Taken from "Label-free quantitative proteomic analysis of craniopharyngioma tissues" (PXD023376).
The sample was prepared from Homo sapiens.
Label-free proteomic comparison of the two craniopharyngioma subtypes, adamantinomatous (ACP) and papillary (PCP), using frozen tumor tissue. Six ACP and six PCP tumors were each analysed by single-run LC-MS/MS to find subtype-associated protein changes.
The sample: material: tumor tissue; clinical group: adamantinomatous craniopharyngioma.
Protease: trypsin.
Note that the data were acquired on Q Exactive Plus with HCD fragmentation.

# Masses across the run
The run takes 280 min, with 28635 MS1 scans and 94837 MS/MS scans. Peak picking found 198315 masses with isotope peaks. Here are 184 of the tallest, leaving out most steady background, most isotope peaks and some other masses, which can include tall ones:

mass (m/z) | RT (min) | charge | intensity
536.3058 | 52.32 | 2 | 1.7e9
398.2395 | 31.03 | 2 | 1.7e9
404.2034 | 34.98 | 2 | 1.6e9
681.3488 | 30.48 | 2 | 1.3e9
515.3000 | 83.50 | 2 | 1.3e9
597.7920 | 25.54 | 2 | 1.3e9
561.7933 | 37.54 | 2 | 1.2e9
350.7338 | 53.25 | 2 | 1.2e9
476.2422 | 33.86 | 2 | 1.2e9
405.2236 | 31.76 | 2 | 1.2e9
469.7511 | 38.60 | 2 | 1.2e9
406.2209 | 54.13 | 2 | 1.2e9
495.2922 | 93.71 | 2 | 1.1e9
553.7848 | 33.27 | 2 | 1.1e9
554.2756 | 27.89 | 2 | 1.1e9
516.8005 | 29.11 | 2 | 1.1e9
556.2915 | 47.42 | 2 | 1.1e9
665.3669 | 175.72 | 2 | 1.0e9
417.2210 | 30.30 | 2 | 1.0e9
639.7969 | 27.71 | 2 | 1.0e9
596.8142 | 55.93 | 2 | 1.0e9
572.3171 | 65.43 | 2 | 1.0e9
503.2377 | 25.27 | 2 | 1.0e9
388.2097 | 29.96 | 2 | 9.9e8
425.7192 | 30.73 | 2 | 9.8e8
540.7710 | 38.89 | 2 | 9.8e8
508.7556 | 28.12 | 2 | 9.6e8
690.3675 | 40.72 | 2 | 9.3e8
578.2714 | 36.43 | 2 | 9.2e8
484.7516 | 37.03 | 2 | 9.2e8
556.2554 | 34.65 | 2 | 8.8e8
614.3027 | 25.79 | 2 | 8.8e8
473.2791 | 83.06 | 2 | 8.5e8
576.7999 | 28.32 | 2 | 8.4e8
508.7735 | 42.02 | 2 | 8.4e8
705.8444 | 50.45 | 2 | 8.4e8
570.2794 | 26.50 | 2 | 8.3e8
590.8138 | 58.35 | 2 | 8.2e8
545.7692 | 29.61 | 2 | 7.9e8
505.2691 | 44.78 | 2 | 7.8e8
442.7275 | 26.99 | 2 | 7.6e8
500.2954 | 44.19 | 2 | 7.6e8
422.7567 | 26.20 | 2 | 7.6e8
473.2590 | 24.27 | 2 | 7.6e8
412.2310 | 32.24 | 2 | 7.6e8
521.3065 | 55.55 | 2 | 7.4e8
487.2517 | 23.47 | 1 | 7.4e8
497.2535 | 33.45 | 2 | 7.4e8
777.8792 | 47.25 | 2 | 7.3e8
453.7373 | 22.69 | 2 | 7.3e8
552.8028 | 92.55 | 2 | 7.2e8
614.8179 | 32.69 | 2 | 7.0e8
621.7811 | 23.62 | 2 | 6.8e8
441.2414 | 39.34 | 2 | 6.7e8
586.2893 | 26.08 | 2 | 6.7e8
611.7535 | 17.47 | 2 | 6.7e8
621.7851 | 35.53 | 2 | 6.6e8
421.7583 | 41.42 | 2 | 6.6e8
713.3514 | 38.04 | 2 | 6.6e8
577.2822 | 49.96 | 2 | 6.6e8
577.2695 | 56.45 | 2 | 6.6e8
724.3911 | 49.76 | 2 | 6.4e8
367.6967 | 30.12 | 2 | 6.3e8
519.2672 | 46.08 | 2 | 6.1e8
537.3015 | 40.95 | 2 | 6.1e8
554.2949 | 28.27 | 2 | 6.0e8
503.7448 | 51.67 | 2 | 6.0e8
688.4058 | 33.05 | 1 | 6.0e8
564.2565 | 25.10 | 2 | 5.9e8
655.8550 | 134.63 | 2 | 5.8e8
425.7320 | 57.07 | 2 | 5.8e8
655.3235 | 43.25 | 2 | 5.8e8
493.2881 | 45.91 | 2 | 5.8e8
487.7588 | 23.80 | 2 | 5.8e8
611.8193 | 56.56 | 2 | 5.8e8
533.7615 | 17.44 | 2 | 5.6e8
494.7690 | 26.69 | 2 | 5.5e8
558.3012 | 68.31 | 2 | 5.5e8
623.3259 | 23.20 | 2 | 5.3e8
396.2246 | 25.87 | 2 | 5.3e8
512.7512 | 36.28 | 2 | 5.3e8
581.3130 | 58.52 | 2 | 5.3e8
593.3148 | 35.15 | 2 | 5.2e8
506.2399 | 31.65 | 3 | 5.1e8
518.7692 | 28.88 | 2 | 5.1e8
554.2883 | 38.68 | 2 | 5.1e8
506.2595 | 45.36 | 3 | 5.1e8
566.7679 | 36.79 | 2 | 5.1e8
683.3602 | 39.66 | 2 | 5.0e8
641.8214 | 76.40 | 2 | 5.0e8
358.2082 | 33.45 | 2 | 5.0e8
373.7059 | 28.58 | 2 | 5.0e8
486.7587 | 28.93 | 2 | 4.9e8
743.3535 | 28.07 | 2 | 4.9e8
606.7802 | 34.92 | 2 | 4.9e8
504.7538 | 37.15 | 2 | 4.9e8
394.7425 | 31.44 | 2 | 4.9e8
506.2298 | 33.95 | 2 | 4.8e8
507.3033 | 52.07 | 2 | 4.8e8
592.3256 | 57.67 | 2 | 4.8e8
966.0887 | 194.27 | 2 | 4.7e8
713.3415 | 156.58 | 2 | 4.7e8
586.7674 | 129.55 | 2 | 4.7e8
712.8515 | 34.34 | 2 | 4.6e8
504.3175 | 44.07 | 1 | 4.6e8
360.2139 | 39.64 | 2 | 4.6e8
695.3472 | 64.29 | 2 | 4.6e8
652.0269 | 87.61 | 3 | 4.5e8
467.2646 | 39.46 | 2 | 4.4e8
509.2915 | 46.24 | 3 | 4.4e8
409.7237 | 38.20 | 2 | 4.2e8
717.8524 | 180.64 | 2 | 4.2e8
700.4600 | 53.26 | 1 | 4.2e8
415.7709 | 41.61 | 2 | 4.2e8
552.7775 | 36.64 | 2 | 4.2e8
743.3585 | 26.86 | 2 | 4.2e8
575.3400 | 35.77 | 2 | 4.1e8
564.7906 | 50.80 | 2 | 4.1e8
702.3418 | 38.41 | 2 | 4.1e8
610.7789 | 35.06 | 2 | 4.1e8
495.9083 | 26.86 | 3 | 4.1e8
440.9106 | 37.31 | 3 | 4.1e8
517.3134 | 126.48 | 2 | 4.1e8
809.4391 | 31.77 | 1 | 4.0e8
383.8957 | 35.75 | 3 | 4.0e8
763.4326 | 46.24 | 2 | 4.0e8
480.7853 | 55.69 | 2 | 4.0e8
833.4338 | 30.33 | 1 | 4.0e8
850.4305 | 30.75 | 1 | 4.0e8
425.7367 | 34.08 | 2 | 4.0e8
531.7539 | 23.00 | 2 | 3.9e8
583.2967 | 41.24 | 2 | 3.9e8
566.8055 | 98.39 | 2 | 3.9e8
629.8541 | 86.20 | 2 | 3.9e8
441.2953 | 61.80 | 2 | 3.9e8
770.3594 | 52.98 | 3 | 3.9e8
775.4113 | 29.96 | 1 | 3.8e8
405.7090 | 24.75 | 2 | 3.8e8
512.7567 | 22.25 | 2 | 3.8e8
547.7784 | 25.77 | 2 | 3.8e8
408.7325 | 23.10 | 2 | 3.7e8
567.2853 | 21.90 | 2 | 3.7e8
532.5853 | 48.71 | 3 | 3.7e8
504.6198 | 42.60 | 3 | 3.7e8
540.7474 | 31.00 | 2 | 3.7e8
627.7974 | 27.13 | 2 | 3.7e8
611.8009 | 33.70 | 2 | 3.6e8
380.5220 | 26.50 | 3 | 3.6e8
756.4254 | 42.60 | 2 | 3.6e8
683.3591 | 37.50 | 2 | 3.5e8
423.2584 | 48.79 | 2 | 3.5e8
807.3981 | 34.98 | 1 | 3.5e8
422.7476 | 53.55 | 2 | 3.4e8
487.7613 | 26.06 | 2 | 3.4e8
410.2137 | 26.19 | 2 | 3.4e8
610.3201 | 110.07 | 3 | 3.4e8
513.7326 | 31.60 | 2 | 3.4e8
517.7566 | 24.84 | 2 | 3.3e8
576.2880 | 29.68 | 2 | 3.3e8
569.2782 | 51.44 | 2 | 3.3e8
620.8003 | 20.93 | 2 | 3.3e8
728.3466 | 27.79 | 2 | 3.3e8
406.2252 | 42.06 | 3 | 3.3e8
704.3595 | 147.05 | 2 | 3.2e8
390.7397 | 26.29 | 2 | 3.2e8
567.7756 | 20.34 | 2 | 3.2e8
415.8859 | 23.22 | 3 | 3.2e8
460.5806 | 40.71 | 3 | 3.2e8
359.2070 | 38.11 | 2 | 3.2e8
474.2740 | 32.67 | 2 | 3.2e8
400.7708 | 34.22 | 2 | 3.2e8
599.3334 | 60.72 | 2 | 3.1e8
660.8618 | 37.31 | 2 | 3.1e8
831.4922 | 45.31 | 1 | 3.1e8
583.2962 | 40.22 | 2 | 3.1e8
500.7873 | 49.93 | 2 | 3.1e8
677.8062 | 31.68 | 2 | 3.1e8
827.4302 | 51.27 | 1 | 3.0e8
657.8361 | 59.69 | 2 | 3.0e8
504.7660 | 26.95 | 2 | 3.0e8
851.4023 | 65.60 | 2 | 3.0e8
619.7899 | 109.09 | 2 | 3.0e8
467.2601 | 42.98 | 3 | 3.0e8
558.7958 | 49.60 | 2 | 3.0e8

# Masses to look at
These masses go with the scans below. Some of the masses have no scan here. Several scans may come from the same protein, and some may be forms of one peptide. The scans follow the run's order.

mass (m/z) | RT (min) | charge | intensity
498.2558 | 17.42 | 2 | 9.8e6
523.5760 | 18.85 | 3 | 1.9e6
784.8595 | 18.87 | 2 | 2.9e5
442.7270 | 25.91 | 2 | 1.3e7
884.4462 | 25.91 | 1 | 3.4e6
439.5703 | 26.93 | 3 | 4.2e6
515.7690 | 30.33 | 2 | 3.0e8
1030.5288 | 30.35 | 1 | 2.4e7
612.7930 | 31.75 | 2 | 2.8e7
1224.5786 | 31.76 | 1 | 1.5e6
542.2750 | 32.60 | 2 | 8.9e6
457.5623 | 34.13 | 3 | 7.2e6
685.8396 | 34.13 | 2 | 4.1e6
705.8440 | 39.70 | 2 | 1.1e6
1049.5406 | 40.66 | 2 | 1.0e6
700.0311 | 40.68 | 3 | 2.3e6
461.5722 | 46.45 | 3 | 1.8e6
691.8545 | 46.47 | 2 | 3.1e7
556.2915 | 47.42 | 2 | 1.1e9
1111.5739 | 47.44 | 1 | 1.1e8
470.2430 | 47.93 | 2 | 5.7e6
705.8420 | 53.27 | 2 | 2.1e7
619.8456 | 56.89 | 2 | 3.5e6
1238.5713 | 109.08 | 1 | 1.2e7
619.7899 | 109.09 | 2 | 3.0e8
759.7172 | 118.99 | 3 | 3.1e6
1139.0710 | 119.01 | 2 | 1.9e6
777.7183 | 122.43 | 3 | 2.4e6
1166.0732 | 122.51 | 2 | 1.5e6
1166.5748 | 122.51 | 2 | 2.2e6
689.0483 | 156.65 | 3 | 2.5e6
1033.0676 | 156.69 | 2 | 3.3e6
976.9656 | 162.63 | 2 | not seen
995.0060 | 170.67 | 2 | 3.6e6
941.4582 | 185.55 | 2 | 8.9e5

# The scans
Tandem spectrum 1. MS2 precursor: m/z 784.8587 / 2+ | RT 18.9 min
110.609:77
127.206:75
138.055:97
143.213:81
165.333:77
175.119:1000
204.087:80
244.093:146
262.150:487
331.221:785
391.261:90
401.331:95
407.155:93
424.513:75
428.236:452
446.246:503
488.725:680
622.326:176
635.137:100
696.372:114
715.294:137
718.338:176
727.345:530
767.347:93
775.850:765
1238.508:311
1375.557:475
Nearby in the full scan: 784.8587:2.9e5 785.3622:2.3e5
Peak assignments: y1 175.119, b2 244.093, y2 331.221, b3 407.155, y3-18 428.236, y3 446.246, y11-18^2 718.338, y11^2 727.345, prec-18^2 775.850, b10 1238.508
Assignment: DQYEQMAEKN[Deamidated]RR
How sure: 98%

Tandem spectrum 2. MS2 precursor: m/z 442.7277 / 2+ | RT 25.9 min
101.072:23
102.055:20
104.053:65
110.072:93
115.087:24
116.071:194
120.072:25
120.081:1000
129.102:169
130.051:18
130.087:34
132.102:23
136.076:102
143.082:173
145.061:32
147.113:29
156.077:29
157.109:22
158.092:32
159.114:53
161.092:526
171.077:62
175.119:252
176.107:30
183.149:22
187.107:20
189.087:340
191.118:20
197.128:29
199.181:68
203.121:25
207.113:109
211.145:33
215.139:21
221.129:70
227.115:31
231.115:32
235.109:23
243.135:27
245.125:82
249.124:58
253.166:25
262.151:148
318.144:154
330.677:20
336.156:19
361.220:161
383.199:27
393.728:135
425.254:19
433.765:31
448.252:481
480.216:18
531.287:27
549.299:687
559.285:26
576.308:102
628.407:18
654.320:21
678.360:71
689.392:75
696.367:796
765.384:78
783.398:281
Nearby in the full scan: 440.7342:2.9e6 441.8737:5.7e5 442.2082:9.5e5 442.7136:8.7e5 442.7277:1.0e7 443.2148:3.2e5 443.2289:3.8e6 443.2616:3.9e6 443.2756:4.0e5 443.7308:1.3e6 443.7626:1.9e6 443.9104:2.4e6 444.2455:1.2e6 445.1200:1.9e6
Peak assignments: immonium F 120.081, y1-18 157.109, y1-17 158.092, int(SV-28) 159.114, a2 161.092, b2-18 171.077, y1 175.119, int(SV) 187.107, b2 189.087, int(SF-28) 207.113, int(FT-28) 221.129, int(FT-18) 231.115, int(SF) 235.109, y2-17 245.125, int(FT) 249.124, y2 262.151, b3-18 318.144, b3 336.156, y3 361.220, y7-18^2 383.199, y4 448.252, y5-18 531.287, y5 549.299, y6-18 678.360, y6 696.367, y7-18 765.384, y7 783.398
Assignment: TSFTSVSR
How sure: 99%

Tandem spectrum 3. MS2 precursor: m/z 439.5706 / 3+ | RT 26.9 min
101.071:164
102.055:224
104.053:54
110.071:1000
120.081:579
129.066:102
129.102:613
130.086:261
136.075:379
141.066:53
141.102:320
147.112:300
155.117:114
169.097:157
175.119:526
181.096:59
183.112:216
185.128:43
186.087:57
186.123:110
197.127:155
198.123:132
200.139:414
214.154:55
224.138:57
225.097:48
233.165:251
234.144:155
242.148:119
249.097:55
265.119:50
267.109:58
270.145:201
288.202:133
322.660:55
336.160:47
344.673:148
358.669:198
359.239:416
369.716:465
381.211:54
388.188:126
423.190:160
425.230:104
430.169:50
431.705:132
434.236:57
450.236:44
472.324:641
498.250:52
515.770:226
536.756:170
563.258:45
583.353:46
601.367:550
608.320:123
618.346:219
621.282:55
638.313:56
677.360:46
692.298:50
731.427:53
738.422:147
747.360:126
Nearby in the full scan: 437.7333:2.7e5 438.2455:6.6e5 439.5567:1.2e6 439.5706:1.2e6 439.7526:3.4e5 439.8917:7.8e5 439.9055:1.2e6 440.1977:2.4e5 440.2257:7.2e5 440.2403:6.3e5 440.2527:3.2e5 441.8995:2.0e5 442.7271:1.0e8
Peak assignments: immonium E 102.055, immonium H 110.071, immonium Y 136.075, y1 175.119, int(LA) 185.128, int(EH-18) 249.097, int(EH) 267.109, b2-17 270.145, y2 288.202, b5^2 358.669, y3 359.239, y6^2 369.716, b6^2 423.190, y7-18^2 425.230, int(YEH) 430.169, y7^2 434.236, b3 450.236, y4 472.324, y8^2 515.770, y5-18 583.353, y5 601.367, y9^2 608.320, y6 738.422
Assignment: TK[Carbamidomethyl]YEHELALR
How sure: 90%

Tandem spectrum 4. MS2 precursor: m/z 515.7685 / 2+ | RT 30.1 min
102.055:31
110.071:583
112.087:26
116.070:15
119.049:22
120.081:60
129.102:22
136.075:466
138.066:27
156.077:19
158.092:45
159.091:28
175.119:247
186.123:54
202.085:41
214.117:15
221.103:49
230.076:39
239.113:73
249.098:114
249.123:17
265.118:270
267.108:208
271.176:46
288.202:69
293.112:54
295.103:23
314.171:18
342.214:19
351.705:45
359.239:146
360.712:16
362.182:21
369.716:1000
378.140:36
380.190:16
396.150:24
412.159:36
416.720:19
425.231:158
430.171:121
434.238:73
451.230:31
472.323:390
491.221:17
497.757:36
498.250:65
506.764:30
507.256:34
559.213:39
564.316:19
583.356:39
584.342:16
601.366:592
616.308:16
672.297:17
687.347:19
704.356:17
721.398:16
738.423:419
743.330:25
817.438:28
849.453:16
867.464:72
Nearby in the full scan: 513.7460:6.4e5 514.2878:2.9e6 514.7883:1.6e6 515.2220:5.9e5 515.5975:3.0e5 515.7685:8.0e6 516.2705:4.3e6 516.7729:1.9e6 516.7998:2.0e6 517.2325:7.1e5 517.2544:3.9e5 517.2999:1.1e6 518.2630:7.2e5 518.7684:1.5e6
Against scan 3, this peptide measures about 286.17 Da lighter. The peaks in common include that scan's y1, y2, y3, y4, y5, y6, y6^2 and y7^2.
Peak assignments: immonium E 102.055, immonium H 110.071, immonium R-17 112.087, immonium Y 136.075, y1-17 158.092, y1 175.119, int(EH-28) 239.113, int(EH-18) 249.098, a2 265.118, int(EH) 267.108, y2-17 271.176, y2 288.202, b2 293.112, int(ELA) 314.171, y3-17 342.214, y3 359.239, y6-18^2 360.712, int(HEL-18) 362.182, y6^2 369.716, int(EHE-18) 378.140, int(HEL) 380.190, int(EHE) 396.150, b3-18 412.159, y7-18^2 425.231, b3 430.171, y7^2 434.238, int(HELA) 451.230, y4 472.323, prec-18^2 506.764, prec-17^2 507.256, b4 559.213, y5-18 583.356, y5-17 584.342, y5 601.366, b5 672.297, y6-17 721.398, y6 738.423, b6 743.330, y7-18 849.453, y7 867.464
Assignment: YEHELALR
How sure: 99%

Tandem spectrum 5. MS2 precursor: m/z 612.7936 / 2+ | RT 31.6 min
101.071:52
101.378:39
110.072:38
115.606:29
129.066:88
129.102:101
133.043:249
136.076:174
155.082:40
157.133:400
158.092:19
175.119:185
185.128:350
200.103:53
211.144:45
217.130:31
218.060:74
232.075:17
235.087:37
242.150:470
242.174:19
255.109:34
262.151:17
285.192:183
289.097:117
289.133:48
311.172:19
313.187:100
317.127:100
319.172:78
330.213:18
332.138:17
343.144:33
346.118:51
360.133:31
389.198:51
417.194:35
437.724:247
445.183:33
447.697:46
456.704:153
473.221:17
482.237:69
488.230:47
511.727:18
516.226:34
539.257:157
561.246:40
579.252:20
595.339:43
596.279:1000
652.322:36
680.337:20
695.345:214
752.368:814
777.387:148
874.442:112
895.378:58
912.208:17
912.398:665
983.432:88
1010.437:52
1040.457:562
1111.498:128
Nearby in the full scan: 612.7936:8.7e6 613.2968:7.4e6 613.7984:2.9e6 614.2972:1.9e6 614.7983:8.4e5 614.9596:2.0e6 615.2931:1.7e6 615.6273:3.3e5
Peak assignments: int(AG-28) 101.071, int(AG) 129.066, immonium C(cam) 133.043, immonium Y 136.076, a2 157.133, y1-17 158.092, y1 175.119, b2 185.128, int(AGA) 200.103, int(C[Carbamidomethyl]G) 218.060, int(AC[Carbamidomethyl]) 232.075, b3 242.150, y2 262.151, a4 285.192, int(GAC[Carbamidomethyl]) 289.097, b4 313.187, int(C[Carbamidomethyl]GV) 317.127, y3 319.172, int(GAC[Carbamidomethyl]G) 346.118, int(AGAC[Carbamidomethyl]) 360.133, y9-18^2 447.697, y9^2 456.704, b5 473.221, y4 482.237, y11-18^2 511.727, y5 539.257, y6-17 579.252, y6 596.279, y7 695.345, y8 752.368, y9-17 895.378, y9 912.398, y10 983.432, y11 1040.457, y12 1111.498
Assignment: LAGAC[Carbamidomethyl]GVGGYGSR
How sure: 99%

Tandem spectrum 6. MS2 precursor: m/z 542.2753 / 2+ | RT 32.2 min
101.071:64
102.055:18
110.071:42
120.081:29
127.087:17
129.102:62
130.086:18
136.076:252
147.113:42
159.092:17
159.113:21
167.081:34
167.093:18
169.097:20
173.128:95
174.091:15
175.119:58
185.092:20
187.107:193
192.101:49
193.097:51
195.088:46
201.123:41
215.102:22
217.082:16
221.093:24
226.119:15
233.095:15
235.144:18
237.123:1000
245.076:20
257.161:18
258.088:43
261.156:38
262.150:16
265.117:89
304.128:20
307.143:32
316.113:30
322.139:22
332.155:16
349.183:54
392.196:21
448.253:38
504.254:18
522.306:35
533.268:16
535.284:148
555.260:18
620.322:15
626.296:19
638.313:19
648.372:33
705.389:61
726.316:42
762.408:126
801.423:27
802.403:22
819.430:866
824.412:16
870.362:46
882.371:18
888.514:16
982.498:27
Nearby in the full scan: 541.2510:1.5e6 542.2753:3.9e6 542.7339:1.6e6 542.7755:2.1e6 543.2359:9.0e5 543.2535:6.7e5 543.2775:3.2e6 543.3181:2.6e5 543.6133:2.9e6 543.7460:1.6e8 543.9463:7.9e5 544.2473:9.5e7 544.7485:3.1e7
Peak assignments: immonium Y 136.076, int(SV-28) 159.113, int(SV-18) 169.097, int(LS-28) 173.128, y1 175.119, int(SV) 187.107, int(YG-28) 193.097, int(LS) 201.123, int(YG) 221.093, a2 237.123, y2 262.150, b2 265.117, b3-18 304.128, b3 322.139, y3-17 332.155, y3 349.183, y4 448.253, prec-18^2 533.268, y5 535.284, y6 648.372, y7 705.389, y8 762.408, y9-18 801.423, y9-17 802.403, y9 819.430, y10 982.498
Assignment: TYGGGLSVSSR
How sure: 99%

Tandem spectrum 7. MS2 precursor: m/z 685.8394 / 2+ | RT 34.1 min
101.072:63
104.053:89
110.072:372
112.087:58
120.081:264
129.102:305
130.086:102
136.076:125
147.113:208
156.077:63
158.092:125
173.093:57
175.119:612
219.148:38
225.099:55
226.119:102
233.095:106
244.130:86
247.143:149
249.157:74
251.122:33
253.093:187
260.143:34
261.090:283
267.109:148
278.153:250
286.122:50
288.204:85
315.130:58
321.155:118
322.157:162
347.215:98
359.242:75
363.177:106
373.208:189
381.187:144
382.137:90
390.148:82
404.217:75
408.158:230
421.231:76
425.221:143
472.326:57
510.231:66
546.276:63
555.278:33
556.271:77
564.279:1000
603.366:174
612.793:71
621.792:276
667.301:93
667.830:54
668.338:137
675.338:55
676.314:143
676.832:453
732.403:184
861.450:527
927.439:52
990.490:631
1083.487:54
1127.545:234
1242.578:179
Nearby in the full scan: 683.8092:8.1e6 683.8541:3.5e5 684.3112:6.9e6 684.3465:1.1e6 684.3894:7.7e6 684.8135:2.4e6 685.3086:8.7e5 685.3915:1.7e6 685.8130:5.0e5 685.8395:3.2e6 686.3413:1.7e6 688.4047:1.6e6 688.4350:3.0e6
Peak assignments: immonium M 104.053, immonium H 110.072, immonium R-17 112.087, y1-17 158.092, y1 175.119, int(N[Deamidated]H-28) 225.099, b2-18 226.119, int(EM-28) 233.095, b2 244.130, int(N[Deamidated]H) 253.093, int(EM) 261.090, int(HE) 267.109, y2 288.204, y3 359.242, b3-18 363.177, b3 381.187, int(N[Deamidated]HE) 382.137, y4 472.326, b4 510.231, y9-18^2 555.278, y9^2 564.279, y5 603.366, y10-18^2 612.793, y10^2 621.792, prec-18^2 676.832, y6 732.403, y7 861.450, y8 990.490, b9 1083.487, y9 1127.545, y10 1242.578
Assignment: KN[Deamidated]HEEEMLALR
How sure: 99%

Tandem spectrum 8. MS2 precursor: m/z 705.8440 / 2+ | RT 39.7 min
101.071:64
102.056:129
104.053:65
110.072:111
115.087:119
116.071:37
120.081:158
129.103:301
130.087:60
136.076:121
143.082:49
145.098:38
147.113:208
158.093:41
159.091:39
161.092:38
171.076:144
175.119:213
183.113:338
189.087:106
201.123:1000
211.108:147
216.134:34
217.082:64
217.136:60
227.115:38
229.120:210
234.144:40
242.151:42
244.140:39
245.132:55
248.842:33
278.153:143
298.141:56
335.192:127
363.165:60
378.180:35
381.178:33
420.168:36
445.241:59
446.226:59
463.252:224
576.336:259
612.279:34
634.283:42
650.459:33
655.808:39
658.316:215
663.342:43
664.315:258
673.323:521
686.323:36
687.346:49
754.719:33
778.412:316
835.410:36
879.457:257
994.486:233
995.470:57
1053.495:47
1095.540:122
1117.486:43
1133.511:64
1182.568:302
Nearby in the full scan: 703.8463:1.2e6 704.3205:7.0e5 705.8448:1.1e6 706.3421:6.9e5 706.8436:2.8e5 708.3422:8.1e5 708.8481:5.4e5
Peak assignments: immonium Q 101.071, a1 102.056, immonium M 104.053, y1-18 129.103, y1-17 130.087, y1 147.113, int(ST-28) 161.092, int(ST-18) 171.076, int(ST) 189.087, a2 201.123, b2-18 211.108, y2-18 216.134, int(TN[Deamidated]) 217.082, int(MI-28) 217.136, b2 229.120, y2 234.144, int(IQ) 242.151, int(MI) 245.132, b3-18 298.141, y3 335.192, y4-18 445.241, y4-17 446.226, y4 463.252, y5 576.336, y7 778.412, y8 879.457, y9 994.486, y10 1095.540, y11 1182.568
Assignment: EVSTN[Deamidated]TAMIQTSK
How sure: 99%

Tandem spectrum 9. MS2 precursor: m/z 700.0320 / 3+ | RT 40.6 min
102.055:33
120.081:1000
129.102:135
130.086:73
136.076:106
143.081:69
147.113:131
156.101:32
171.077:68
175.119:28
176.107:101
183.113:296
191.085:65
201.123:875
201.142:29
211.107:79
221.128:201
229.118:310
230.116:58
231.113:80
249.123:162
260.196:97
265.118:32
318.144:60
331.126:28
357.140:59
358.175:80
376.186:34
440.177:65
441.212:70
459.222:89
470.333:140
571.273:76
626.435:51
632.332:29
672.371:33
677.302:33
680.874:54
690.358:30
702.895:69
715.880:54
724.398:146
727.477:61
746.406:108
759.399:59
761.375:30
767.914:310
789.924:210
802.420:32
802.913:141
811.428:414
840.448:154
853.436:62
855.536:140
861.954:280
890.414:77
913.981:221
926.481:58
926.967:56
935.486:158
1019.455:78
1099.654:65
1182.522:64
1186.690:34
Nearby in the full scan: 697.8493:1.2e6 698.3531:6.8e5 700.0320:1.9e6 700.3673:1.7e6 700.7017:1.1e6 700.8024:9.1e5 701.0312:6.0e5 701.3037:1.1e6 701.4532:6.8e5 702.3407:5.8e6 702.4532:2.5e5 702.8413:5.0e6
Peak assignments: a1 102.055, immonium F 120.081, y1-18 129.102, y1-17 130.086, y1 147.113, a2 201.123, b2-18 211.107, int(FT-28) 221.128, b2 229.118, int(QT) 230.116, int(FT-18) 231.113, int(FT) 249.123, y2 260.196, b3-18 358.175, b3 376.186, b4-18 459.222, y4 470.333, y5 626.435, y12-17^2 672.371, b13-18^2 677.302, y12^2 680.874, y13-17^2 715.880, y13^2 724.398, y6 727.477, y14-17^2 759.399, y14^2 767.914, y15-18^2 802.420, y15-17^2 802.913, y15^2 811.428, y16-17^2 853.436, y7 855.536, y16^2 861.954, y17-18^2 926.481, y17-17^2 926.967, y17^2 935.486, y9 1099.654, y10 1186.690
Assignment: EVFTSSSSSSSR[Deamidated]QTRPILK
How sure: 85%
Could also be: EVFTSSSSSSSRQ[Deamidated]TRPILK - 5%
The peaks do not settle the modification site.

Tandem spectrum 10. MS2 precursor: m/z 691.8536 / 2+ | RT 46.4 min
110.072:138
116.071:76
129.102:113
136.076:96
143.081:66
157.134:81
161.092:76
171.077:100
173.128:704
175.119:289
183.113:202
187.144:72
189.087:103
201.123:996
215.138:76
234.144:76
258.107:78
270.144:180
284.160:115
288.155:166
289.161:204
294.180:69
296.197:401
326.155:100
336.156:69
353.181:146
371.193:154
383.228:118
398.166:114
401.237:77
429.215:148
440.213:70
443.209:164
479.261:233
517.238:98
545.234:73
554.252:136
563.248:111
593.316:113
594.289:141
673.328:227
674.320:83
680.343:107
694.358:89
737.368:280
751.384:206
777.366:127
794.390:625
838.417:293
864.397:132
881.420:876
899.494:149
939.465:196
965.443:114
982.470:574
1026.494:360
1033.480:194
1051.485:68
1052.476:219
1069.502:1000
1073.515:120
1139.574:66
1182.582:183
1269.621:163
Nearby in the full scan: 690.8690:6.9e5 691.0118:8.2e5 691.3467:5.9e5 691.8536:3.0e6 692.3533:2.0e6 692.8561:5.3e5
Peak assignments: int(ST-28) 161.092, int(ST-18) 171.077, a2 173.128, y1 175.119, b2-18 183.113, int(ST) 189.087, b2 201.123, int(SIS-18) 270.144, int(SIS) 288.155, y2 289.161, b3-18 296.197, b4-18 383.228, b4 401.237, y4 593.316, y5 680.343, y6 737.368, y7-17 777.366, y7 794.390, y8-17 864.397, y8 881.420, y9-17 965.443, y9 982.470, y10-18 1051.485, y10-17 1052.476, y10 1069.502, y11 1182.582, y12 1269.621
Assignment: ISISTSGGSFR[Deamidated]NR
How sure: 90%

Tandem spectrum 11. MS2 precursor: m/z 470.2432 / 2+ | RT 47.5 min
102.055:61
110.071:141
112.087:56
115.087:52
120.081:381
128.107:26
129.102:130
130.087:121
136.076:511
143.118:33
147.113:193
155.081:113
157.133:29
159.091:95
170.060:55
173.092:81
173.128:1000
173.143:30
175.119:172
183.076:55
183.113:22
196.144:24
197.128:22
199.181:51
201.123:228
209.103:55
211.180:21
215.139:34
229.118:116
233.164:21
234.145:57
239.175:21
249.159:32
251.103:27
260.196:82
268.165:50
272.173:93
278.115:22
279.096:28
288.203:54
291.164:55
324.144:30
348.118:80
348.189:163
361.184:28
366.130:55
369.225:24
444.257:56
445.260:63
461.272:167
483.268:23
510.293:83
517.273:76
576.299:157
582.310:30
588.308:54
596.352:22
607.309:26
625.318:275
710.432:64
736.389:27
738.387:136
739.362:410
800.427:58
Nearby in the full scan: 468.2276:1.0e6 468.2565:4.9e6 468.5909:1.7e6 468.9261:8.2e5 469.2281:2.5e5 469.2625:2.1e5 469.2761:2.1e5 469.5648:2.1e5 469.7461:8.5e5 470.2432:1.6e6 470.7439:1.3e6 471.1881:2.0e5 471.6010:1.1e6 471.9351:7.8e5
Peak assignments: y1-18 129.102, y1-17 130.087, immonium Y 136.076, y1 147.113, a2 173.128, b2-18 183.113, b2 201.123, int(N[Deamidated]L) 229.118, y2 234.145, int(YN[Deamidated]-28) 251.103, int(YN[Deamidated]) 279.096, y3 291.164, y4 348.189, y5 461.272, y6 576.299, y7 739.362
Assignment: SLYN[Deamidated]LGGSK
How sure: 99%

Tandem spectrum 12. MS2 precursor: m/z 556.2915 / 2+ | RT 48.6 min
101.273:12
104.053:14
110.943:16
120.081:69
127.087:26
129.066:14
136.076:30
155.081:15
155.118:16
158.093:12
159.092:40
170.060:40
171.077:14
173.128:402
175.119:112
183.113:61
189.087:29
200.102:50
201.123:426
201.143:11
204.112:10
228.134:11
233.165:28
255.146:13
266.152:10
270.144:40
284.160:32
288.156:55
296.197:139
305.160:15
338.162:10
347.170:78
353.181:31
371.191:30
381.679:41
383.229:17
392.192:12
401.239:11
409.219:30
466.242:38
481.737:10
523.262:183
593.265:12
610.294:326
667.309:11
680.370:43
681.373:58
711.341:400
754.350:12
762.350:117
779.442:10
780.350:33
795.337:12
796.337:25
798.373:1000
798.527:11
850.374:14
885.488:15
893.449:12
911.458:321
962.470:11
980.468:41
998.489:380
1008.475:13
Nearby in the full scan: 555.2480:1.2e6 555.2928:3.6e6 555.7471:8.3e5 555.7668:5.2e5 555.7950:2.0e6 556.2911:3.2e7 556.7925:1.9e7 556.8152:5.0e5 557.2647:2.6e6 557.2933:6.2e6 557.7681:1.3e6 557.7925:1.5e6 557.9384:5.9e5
Compared with scan 10, this peptide measures about 271.12 Da lighter. Recurring here: scan 10's b2, b4 and y1. Moved by the same mass: scan 10's y5 to 409.219 (y3 here), y6 to 466.242 (y4 here), y7 to 523.262 (y5 here), y8 to 610.294 (y6 here), y9 to 711.341 (y7 here).
Peak assignments: immonium F 120.081, y1-17 158.093, int(ST-18) 171.077, a2 173.128, y1 175.119, b2-18 183.113, int(ST) 189.087, b2 201.123, int(SIS-18) 270.144, int(SIS) 288.156, b3-18 296.197, y2-17 305.160, y7-18^2 347.170, b4-18 383.229, y3-17 392.192, b4 401.239, y3 409.219, y4 466.242, y5 523.262, y6-17 593.265, y6 610.294, y7 711.341, y8 798.373, y9-18 893.449, y9 911.458, y10 998.489
Assignment: ISISTSGGSFR
How sure: 99%

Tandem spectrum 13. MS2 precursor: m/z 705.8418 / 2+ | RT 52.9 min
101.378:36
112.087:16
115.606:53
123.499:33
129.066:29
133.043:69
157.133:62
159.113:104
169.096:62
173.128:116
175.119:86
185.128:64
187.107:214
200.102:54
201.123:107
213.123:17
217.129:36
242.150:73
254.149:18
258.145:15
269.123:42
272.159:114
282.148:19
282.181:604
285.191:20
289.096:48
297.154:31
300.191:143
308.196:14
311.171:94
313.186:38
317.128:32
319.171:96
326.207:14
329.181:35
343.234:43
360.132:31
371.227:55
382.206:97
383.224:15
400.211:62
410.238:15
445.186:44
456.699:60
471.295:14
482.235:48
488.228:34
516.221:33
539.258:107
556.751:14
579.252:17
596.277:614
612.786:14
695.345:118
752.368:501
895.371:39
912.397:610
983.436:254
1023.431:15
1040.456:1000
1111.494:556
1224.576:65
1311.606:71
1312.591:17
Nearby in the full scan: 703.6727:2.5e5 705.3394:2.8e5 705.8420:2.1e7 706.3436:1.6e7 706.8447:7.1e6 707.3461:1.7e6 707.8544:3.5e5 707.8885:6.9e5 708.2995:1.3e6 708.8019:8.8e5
Against scan 5, the neutral mass is about 186.10 Da heavier. Recurring here: scan 5's y6, y7, y8, y9, y9^2, y10, y11 and y12. Moved by the same mass: that scan's b2 to 371.227 (b4 here).
Peak assignments: immonium R-17 112.087, int(AG) 129.066, immonium C(cam) 133.043, int(LA-28) 157.133, a2 159.113, b2-18 169.096, int(SL-28) 173.128, y1 175.119, int(LA) 185.128, b2 187.107, int(AGA) 200.102, int(SL) 201.123, int(LAG) 242.150, int(SLA-18) 254.149, int(SLA) 272.159, b3-18 282.181, int(GAC[Carbamidomethyl]) 289.096, b3 300.191, int(LAGA) 313.186, int(C[Carbamidomethyl]GV) 317.128, y3 319.171, int(SLAG) 329.181, a4 343.234, int(AGAC[Carbamidomethyl]) 360.132, b4 371.227, b5-18 410.238, y9^2 456.699, y4 482.235, y5 539.258, y6-17 579.252, y6 596.277, y13^2 612.786, y7 695.345, y8 752.368, y9-17 895.371, y9 912.397, y10 983.436, y11-17 1023.431, y11 1040.456, y12 1111.494, y13 1224.576, y14 1311.606
Assignment: VSLAGAC[Carbamidomethyl]GVGGYGSR
How sure: 99%

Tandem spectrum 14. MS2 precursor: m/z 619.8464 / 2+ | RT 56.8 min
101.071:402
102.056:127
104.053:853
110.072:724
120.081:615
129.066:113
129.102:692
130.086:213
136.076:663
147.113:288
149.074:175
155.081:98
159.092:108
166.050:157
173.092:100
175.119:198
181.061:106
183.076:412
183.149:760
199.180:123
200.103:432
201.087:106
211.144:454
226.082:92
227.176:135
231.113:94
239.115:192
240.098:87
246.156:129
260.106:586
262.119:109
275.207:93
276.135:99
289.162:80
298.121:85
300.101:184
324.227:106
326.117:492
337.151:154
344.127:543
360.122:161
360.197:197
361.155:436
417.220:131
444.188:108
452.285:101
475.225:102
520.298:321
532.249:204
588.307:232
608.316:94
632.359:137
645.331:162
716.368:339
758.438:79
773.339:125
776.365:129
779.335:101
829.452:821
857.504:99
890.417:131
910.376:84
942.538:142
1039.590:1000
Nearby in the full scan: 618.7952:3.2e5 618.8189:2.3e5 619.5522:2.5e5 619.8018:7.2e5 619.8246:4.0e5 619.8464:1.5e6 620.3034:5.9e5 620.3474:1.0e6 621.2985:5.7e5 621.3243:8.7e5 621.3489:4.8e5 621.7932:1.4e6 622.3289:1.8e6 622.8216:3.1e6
Peak assignments: immonium Q 101.071, y1 175.119, b2-17 183.076, b2 200.103, y2 246.156, int(PIL) 324.227, y3 360.197, int(QPIL) 452.285, y4 475.225, y9^2 520.298, y5 588.307, y6 716.368, y7 829.452, y8 942.538, y9 1039.590
Assignment: AQPILQIDNAR
How sure: 99%

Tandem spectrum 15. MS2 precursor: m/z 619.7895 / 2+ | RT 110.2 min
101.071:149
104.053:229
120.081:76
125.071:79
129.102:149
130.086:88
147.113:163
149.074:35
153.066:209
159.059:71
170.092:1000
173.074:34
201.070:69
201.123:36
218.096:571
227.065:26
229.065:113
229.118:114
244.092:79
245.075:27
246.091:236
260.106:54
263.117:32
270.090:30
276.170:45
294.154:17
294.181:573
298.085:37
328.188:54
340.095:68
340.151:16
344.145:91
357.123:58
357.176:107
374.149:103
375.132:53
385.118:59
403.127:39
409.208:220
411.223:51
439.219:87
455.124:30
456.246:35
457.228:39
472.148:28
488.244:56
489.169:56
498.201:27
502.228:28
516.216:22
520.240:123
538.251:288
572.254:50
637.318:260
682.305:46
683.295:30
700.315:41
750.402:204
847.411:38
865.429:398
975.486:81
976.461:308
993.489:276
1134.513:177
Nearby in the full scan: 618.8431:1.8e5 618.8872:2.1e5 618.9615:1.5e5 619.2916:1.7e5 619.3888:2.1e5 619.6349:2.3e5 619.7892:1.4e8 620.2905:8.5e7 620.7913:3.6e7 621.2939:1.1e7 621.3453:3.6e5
Peak assignments: immonium Q 101.071, immonium M 104.053, immonium F 120.081, y1-18 129.102, y1-17 130.086, y1 147.113, int(DL-28) 201.123, a2 218.096, int(ED-18) 227.065, b2-17 229.065, int(DL) 229.118, int(QD) 244.092, int(ED) 245.075, b2 246.091, int(MQ) 260.106, y2-18 276.170, y2 294.181, int(DLV) 328.188, int(VED) 344.145, b3-17 357.123, int(QDL) 357.176, b3 374.149, int(MQD) 375.132, y3 409.208, int(QDLV) 456.246, int(DLVE) 457.228, b4-17 472.148, y8-18^2 488.244, y4-18 520.240, y4 538.251, y5 637.318, y6 750.402, y7-18 847.411, y7 865.429, y8-18 975.486, y8-17 976.461, y8 993.489
Assignment: NMQDLVEDFK
How sure: 99%

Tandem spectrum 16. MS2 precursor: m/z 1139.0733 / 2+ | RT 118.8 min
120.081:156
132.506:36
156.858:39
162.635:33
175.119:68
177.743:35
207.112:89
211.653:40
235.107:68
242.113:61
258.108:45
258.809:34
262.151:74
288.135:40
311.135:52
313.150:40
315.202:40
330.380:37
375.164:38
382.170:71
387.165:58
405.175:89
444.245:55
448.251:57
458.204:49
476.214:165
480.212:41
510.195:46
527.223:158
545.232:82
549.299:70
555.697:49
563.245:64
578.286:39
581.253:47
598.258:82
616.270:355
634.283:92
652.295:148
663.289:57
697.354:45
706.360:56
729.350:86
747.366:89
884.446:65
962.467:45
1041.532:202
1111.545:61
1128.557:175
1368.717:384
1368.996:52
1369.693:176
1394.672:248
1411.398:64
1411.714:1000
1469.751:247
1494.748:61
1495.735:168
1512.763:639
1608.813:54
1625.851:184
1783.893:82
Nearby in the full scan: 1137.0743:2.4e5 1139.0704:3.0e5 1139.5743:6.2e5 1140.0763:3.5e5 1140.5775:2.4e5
Relative to scan 2, this peptide measures about 1392.69 Da heavier. Shared peaks include that scan's y1, y2, y4 and y5.
Peak assignments: immonium F 120.081, y1 175.119, a2 207.112, b2 235.107, y2 262.151, b4-18 405.175, y4 448.251, b5-18 476.214, y5 549.299, b6-18 563.245, b6 581.253, b7-18 634.283, b7 652.295, b14^2 697.354, y13^2 706.360, b8-18 747.366, y8 884.446, y9 1041.532, y10-17 1111.545, y10 1128.557, y13 1411.714, b15 1494.748, y14-17 1495.735, y14 1512.763, y15-17 1608.813, y15 1625.851
Assignment: SFSTASAITPSVSR[Deamidated]TSFTSVSR
How sure: 90%

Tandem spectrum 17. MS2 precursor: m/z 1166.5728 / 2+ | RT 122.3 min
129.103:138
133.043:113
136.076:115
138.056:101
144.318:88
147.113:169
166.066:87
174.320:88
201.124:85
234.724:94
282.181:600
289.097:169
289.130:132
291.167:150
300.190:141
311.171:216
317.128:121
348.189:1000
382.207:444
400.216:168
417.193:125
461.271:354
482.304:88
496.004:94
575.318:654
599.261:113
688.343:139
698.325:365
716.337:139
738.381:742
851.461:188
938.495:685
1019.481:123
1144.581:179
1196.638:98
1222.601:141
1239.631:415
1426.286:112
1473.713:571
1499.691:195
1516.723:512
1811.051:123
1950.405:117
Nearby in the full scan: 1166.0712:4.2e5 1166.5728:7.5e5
Peak assignments: y1-18 129.103, immonium C(cam) 133.043, immonium Y 136.076, y1 147.113, int(SL) 201.124, b3-18 282.181, int(GAC[Carbamidomethyl]) 289.097, y3 291.167, b3 300.190, int(C[Carbamidomethyl]GV) 317.128, y4 348.189, y5 461.271, a8 688.343, b8-18 698.325, b8 716.337, y12-17 1222.601, y12 1239.631, y15-17 1499.691, y15 1516.723
Assignment: VSLAGAC[Carbamidomethyl]GVGGYGSRSLYN[Deamidated]LGGSK via the M+1 peak
How sure: 90%

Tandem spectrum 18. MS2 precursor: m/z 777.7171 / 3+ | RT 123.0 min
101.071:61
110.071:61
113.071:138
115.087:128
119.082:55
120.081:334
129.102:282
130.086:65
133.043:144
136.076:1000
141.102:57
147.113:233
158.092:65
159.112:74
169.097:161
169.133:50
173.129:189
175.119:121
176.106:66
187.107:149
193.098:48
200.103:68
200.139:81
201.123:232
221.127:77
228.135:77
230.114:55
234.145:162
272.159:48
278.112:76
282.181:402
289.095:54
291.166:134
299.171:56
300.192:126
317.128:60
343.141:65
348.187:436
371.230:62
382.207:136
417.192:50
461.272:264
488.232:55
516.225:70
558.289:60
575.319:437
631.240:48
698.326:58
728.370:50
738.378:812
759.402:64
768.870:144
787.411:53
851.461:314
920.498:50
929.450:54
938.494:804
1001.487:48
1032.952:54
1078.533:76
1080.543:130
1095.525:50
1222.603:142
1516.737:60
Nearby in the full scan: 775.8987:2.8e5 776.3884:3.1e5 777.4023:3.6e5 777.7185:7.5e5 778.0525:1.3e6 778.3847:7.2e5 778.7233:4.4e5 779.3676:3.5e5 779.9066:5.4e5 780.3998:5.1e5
Peak assignments: y1-18 129.102, y1-17 130.086, immonium C(cam) 133.043, immonium Y 136.076, y1 147.113, a2 159.112, b2-18 169.097, int(SL-28) 173.129, b2 187.107, int(AGA) 200.103, int(NL-28) 200.139, int(SL) 201.123, int(NL) 228.135, y2 234.145, int(SLA) 272.159, int(YN) 278.112, b3-18 282.181, int(GAC[Carbamidomethyl]) 289.095, y3 291.166, b3 300.192, int(C[Carbamidomethyl]GV) 317.128, y4 348.187, b4 371.230, y5 461.272, y6-17 558.289, y6 575.319, b8-18 698.326, y7 738.378, y8 851.461, b11 929.450, y9 938.494
Assignment: VSLAGAC[Carbamidomethyl]GVGGYGSRSLYNLGGSK via the M+1 peak
How sure: 85%

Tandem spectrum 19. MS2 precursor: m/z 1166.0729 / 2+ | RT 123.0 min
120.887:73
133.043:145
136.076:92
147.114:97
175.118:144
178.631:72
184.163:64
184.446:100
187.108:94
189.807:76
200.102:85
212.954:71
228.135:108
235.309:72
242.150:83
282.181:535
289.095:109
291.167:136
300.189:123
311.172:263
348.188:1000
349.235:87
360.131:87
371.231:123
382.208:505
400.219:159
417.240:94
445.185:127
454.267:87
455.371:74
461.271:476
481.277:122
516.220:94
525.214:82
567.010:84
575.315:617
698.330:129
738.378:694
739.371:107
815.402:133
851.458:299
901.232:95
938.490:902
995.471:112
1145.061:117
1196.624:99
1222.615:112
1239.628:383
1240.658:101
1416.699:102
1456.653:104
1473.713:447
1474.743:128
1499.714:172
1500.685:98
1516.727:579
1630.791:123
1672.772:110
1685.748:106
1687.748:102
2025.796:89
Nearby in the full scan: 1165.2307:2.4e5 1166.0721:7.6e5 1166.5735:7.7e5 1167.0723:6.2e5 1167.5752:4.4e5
Relative to scan 11, this peptide measures about 1391.66 Da heavier. Shared peaks include that scan's y1, y3, y4 and y5.
Peak assignments: immonium C(cam) 133.043, immonium Y 136.076, y1 147.114, b2 187.108, int(AGA) 200.102, int(NL) 228.135, int(LAG) 242.150, b3-18 282.181, int(GAC[Carbamidomethyl]) 289.095, y3 291.167, b3 300.189, y4 348.188, int(AGAC[Carbamidomethyl]) 360.131, b4 371.231, y5 461.271, b6-18 481.277, y6 575.315, b8-18 698.330, y7 738.378, b9 815.402, y8 851.458, y9 938.490, y12-17 1222.615, y12 1239.628, y15-17 1499.714, y15 1516.727
Assignment: VSLAGAC[Carbamidomethyl]GVGGYGSR[Deamidated]SLYNLGGSK
How sure: 99%

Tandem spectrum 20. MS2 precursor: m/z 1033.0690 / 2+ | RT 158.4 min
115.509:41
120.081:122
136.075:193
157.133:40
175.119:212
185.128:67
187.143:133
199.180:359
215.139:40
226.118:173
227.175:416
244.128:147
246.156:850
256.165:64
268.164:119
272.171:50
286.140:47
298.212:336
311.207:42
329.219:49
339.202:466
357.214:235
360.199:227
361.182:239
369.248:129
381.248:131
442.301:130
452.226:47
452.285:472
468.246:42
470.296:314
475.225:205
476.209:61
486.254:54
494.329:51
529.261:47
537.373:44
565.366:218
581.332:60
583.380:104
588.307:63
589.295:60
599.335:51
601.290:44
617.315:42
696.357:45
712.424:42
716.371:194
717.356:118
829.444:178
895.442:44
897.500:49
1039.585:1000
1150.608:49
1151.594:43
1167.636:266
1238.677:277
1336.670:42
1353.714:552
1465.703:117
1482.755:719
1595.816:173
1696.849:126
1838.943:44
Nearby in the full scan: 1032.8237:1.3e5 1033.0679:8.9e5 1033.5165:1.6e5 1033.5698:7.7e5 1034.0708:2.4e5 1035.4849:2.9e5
Relative to scan 14, the neutral mass is about 826.45 Da heavier. The peaks in common include scan 14's y1, y2, y3, y4, y5, y6, y7 and y9.
Peak assignments: int(IA-28) 157.133, y1 175.119, int(IA) 185.128, int(TI-28) 187.143, a2 199.180, int(TI) 215.139, int(QP) 226.118, b2 227.175, int(AAT) 244.128, y2 246.156, int(IAA) 256.165, b3 298.212, int(QPI) 339.202, int(IAAT) 357.214, y3 360.199, b4 369.248, a5 442.301, b5-18 452.285, b5 470.296, y4 475.225, b6-18 565.366, b6 583.380, y5 588.307, b7 712.424, y6 716.371, y7 829.444, y9 1039.585, y10-17 1150.608, y10 1167.636, y11 1238.677, y12-17 1336.670, y12 1353.714, y13 1482.755, y14 1595.816, y17 1838.943
Assignment: IIAATIEN[Deamidated]AQPILQIDNAR
How sure: 98%

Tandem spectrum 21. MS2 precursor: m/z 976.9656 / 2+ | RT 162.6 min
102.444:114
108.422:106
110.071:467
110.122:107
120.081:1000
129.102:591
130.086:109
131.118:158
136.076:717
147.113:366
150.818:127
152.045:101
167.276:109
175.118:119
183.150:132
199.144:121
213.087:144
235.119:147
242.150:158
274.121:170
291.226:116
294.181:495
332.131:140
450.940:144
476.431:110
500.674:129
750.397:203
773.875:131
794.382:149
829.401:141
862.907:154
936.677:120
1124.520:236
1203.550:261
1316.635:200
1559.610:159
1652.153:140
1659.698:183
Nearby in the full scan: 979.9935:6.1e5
Against scan 15, the neutral mass is about 714.35 Da heavier. The peaks in common include that scan's y1, y2 and y6.
Peak assignments: immonium F 120.081, y1-18 129.102, y1-17 130.086, y1 147.113, y2 294.181, y6 750.397, b7 829.401, y14^2 862.907, y9 1124.520, b10 1203.550, b11 1316.635
Assignment: LDSELRN[Deamidated]MQDLVEDFK
How sure: 85%

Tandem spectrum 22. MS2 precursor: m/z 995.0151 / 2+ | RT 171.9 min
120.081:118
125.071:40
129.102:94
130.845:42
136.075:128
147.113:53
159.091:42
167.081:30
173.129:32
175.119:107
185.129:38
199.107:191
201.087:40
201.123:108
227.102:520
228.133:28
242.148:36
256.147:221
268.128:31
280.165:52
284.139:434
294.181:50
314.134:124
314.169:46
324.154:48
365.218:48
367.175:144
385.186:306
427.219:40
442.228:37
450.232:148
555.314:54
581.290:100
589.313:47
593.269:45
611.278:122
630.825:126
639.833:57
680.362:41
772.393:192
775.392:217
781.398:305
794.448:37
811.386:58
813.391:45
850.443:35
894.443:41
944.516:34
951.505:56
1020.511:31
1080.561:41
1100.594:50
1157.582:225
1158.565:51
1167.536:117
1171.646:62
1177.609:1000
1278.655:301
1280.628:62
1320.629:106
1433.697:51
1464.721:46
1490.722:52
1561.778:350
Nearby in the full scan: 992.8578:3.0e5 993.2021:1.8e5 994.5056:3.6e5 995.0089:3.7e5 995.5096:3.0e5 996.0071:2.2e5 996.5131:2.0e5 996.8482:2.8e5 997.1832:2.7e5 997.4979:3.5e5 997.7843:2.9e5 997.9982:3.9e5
Peak assignments: none
Assignment: no peptide assigned

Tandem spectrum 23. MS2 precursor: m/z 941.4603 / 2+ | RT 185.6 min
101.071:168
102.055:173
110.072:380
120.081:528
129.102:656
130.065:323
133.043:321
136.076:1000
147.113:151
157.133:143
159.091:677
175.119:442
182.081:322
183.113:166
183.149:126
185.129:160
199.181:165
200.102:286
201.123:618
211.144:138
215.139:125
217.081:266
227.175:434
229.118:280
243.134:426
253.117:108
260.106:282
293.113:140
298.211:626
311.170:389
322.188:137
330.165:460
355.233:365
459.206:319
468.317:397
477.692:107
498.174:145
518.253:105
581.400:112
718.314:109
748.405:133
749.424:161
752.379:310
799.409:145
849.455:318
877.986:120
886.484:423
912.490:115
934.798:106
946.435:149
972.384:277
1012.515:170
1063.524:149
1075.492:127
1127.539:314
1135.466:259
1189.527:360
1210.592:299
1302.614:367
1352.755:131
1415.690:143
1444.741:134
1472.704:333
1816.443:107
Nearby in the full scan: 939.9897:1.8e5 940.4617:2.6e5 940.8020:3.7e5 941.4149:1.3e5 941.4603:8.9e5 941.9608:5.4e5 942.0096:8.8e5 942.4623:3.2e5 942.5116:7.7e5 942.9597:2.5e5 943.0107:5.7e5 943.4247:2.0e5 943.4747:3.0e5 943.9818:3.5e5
Peak assignments: immonium Q 101.071, immonium E 102.055, immonium Y 136.076, y1 182.081, b2 217.081, y2 253.117, b3 330.165, b4 459.206, y6 752.379
Assignment: TDLEMQIEGLKEELAY
How sure: 85%

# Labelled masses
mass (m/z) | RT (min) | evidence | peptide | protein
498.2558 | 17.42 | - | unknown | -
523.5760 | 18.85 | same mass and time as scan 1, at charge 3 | DQYEQMAEKN[Deamidated]RR | KRT16 (or a close relative)
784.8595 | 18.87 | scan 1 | DQYEQMAEKN[Deamidated]RR | KRT16 (or a close relative)
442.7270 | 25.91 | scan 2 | TSFTSVSR | KRT5 (or a close relative)
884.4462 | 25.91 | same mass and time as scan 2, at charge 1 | TSFTSVSR | KRT5 (or a close relative)
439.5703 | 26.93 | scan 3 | TK[Carbamidomethyl]YEHELALR | KRT16 (or a close relative)
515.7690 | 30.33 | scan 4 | YEHELALR | KRT16 (or a close relative)
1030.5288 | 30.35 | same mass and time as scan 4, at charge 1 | YEHELALR | KRT16 (or a close relative)
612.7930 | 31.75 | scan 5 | LAGAC[Carbamidomethyl]GVGGYGSR | KRT5 (or a close relative)
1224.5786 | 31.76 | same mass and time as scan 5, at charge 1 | LAGAC[Carbamidomethyl]GVGGYGSR | KRT5 (or a close relative)
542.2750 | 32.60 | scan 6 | TYGGGLSVSSR | KRT16 (or a close relative)
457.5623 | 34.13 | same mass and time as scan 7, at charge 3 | KN[Deamidated]HEEEMLALR | KRT16 (or a close relative)
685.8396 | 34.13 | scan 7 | KN[Deamidated]HEEEMLALR | KRT16 (or a close relative)
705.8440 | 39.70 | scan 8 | EVSTN[Deamidated]TAMIQTSK | KRT13 (or a close relative)
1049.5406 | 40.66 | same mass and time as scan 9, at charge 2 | EVFTSSSSSSSR[Deamidated]QTRPILK (site uncertain) | KRT16 (or a close relative)
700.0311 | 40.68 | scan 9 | EVFTSSSSSSSR[Deamidated]QTRPILK (site uncertain) | KRT16 (or a close relative)
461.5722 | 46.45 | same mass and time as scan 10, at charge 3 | ISISTSGGSFR[Deamidated]NR | KRT5 (or a close relative)
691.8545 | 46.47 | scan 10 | ISISTSGGSFR[Deamidated]NR | KRT5 (or a close relative)
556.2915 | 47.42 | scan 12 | ISISTSGGSFR | KRT5 (or a close relative)
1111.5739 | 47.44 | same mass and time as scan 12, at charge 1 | ISISTSGGSFR | KRT5 (or a close relative)
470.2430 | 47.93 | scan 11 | SLYN[Deamidated]LGGSK | KRT5 (or a close relative)
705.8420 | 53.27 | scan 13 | VSLAGAC[Carbamidomethyl]GVGGYGSR | KRT5 (or a close relative)
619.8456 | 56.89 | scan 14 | AQPILQIDNAR | KRT16 (or a close relative)
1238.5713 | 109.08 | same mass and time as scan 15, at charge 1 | NMQDLVEDFK | KRT5 (or a close relative)
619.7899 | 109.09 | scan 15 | NMQDLVEDFK | KRT5 (or a close relative)
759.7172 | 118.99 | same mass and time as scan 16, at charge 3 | SFSTASAITPSVSR[Deamidated]TSFTSVSR | KRT5 (or a close relative)
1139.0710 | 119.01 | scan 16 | SFSTASAITPSVSR[Deamidated]TSFTSVSR | KRT5 (or a close relative)
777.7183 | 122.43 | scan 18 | VSLAGAC[Carbamidomethyl]GVGGYGSRSLYNLGGSK via the M+1 peak | KRT5 (or a close relative)
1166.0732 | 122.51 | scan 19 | VSLAGAC[Carbamidomethyl]GVGGYGSR[Deamidated]SLYNLGGSK | KRT5 (or a close relative)
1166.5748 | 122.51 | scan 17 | VSLAGAC[Carbamidomethyl]GVGGYGSRSLYN[Deamidated]LGGSK via the M+1 peak | KRT5 (or a close relative)
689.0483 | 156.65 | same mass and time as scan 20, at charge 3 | IIAATIEN[Deamidated]AQPILQIDNAR | KRT16 (or a close relative)
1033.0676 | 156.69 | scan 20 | IIAATIEN[Deamidated]AQPILQIDNAR | KRT16 (or a close relative)
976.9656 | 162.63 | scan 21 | LDSELRN[Deamidated]MQDLVEDFK | KRT5 (or a close relative)
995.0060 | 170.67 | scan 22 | unknown | -
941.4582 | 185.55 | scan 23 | TDLEMQIEGLKEELAY | KRT16 (or a close relative)

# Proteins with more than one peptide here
- Scans 1, 3, 4, 6, 7, 9, 14, 20 and 23: 9 peptides of Keratin, type I cytoskeletal 16 (KRT16, P08779). These scans cover residues 45-55, 178-196, 204-213, 235-250, 253-263, 291-302 and 442-460 of its 473 residues. 1 of the peptides could also come from a close relative.
- Scans 2, 5, 10, 11, 12, 13, 15, 16, 17, 18, 19 and 21: 10 peptides of Keratin, type II cytoskeletal 5 (KRT5, P13647). These scans cover residues 16-37, 49-72, 74-86 and 240-255 of its 590 residues.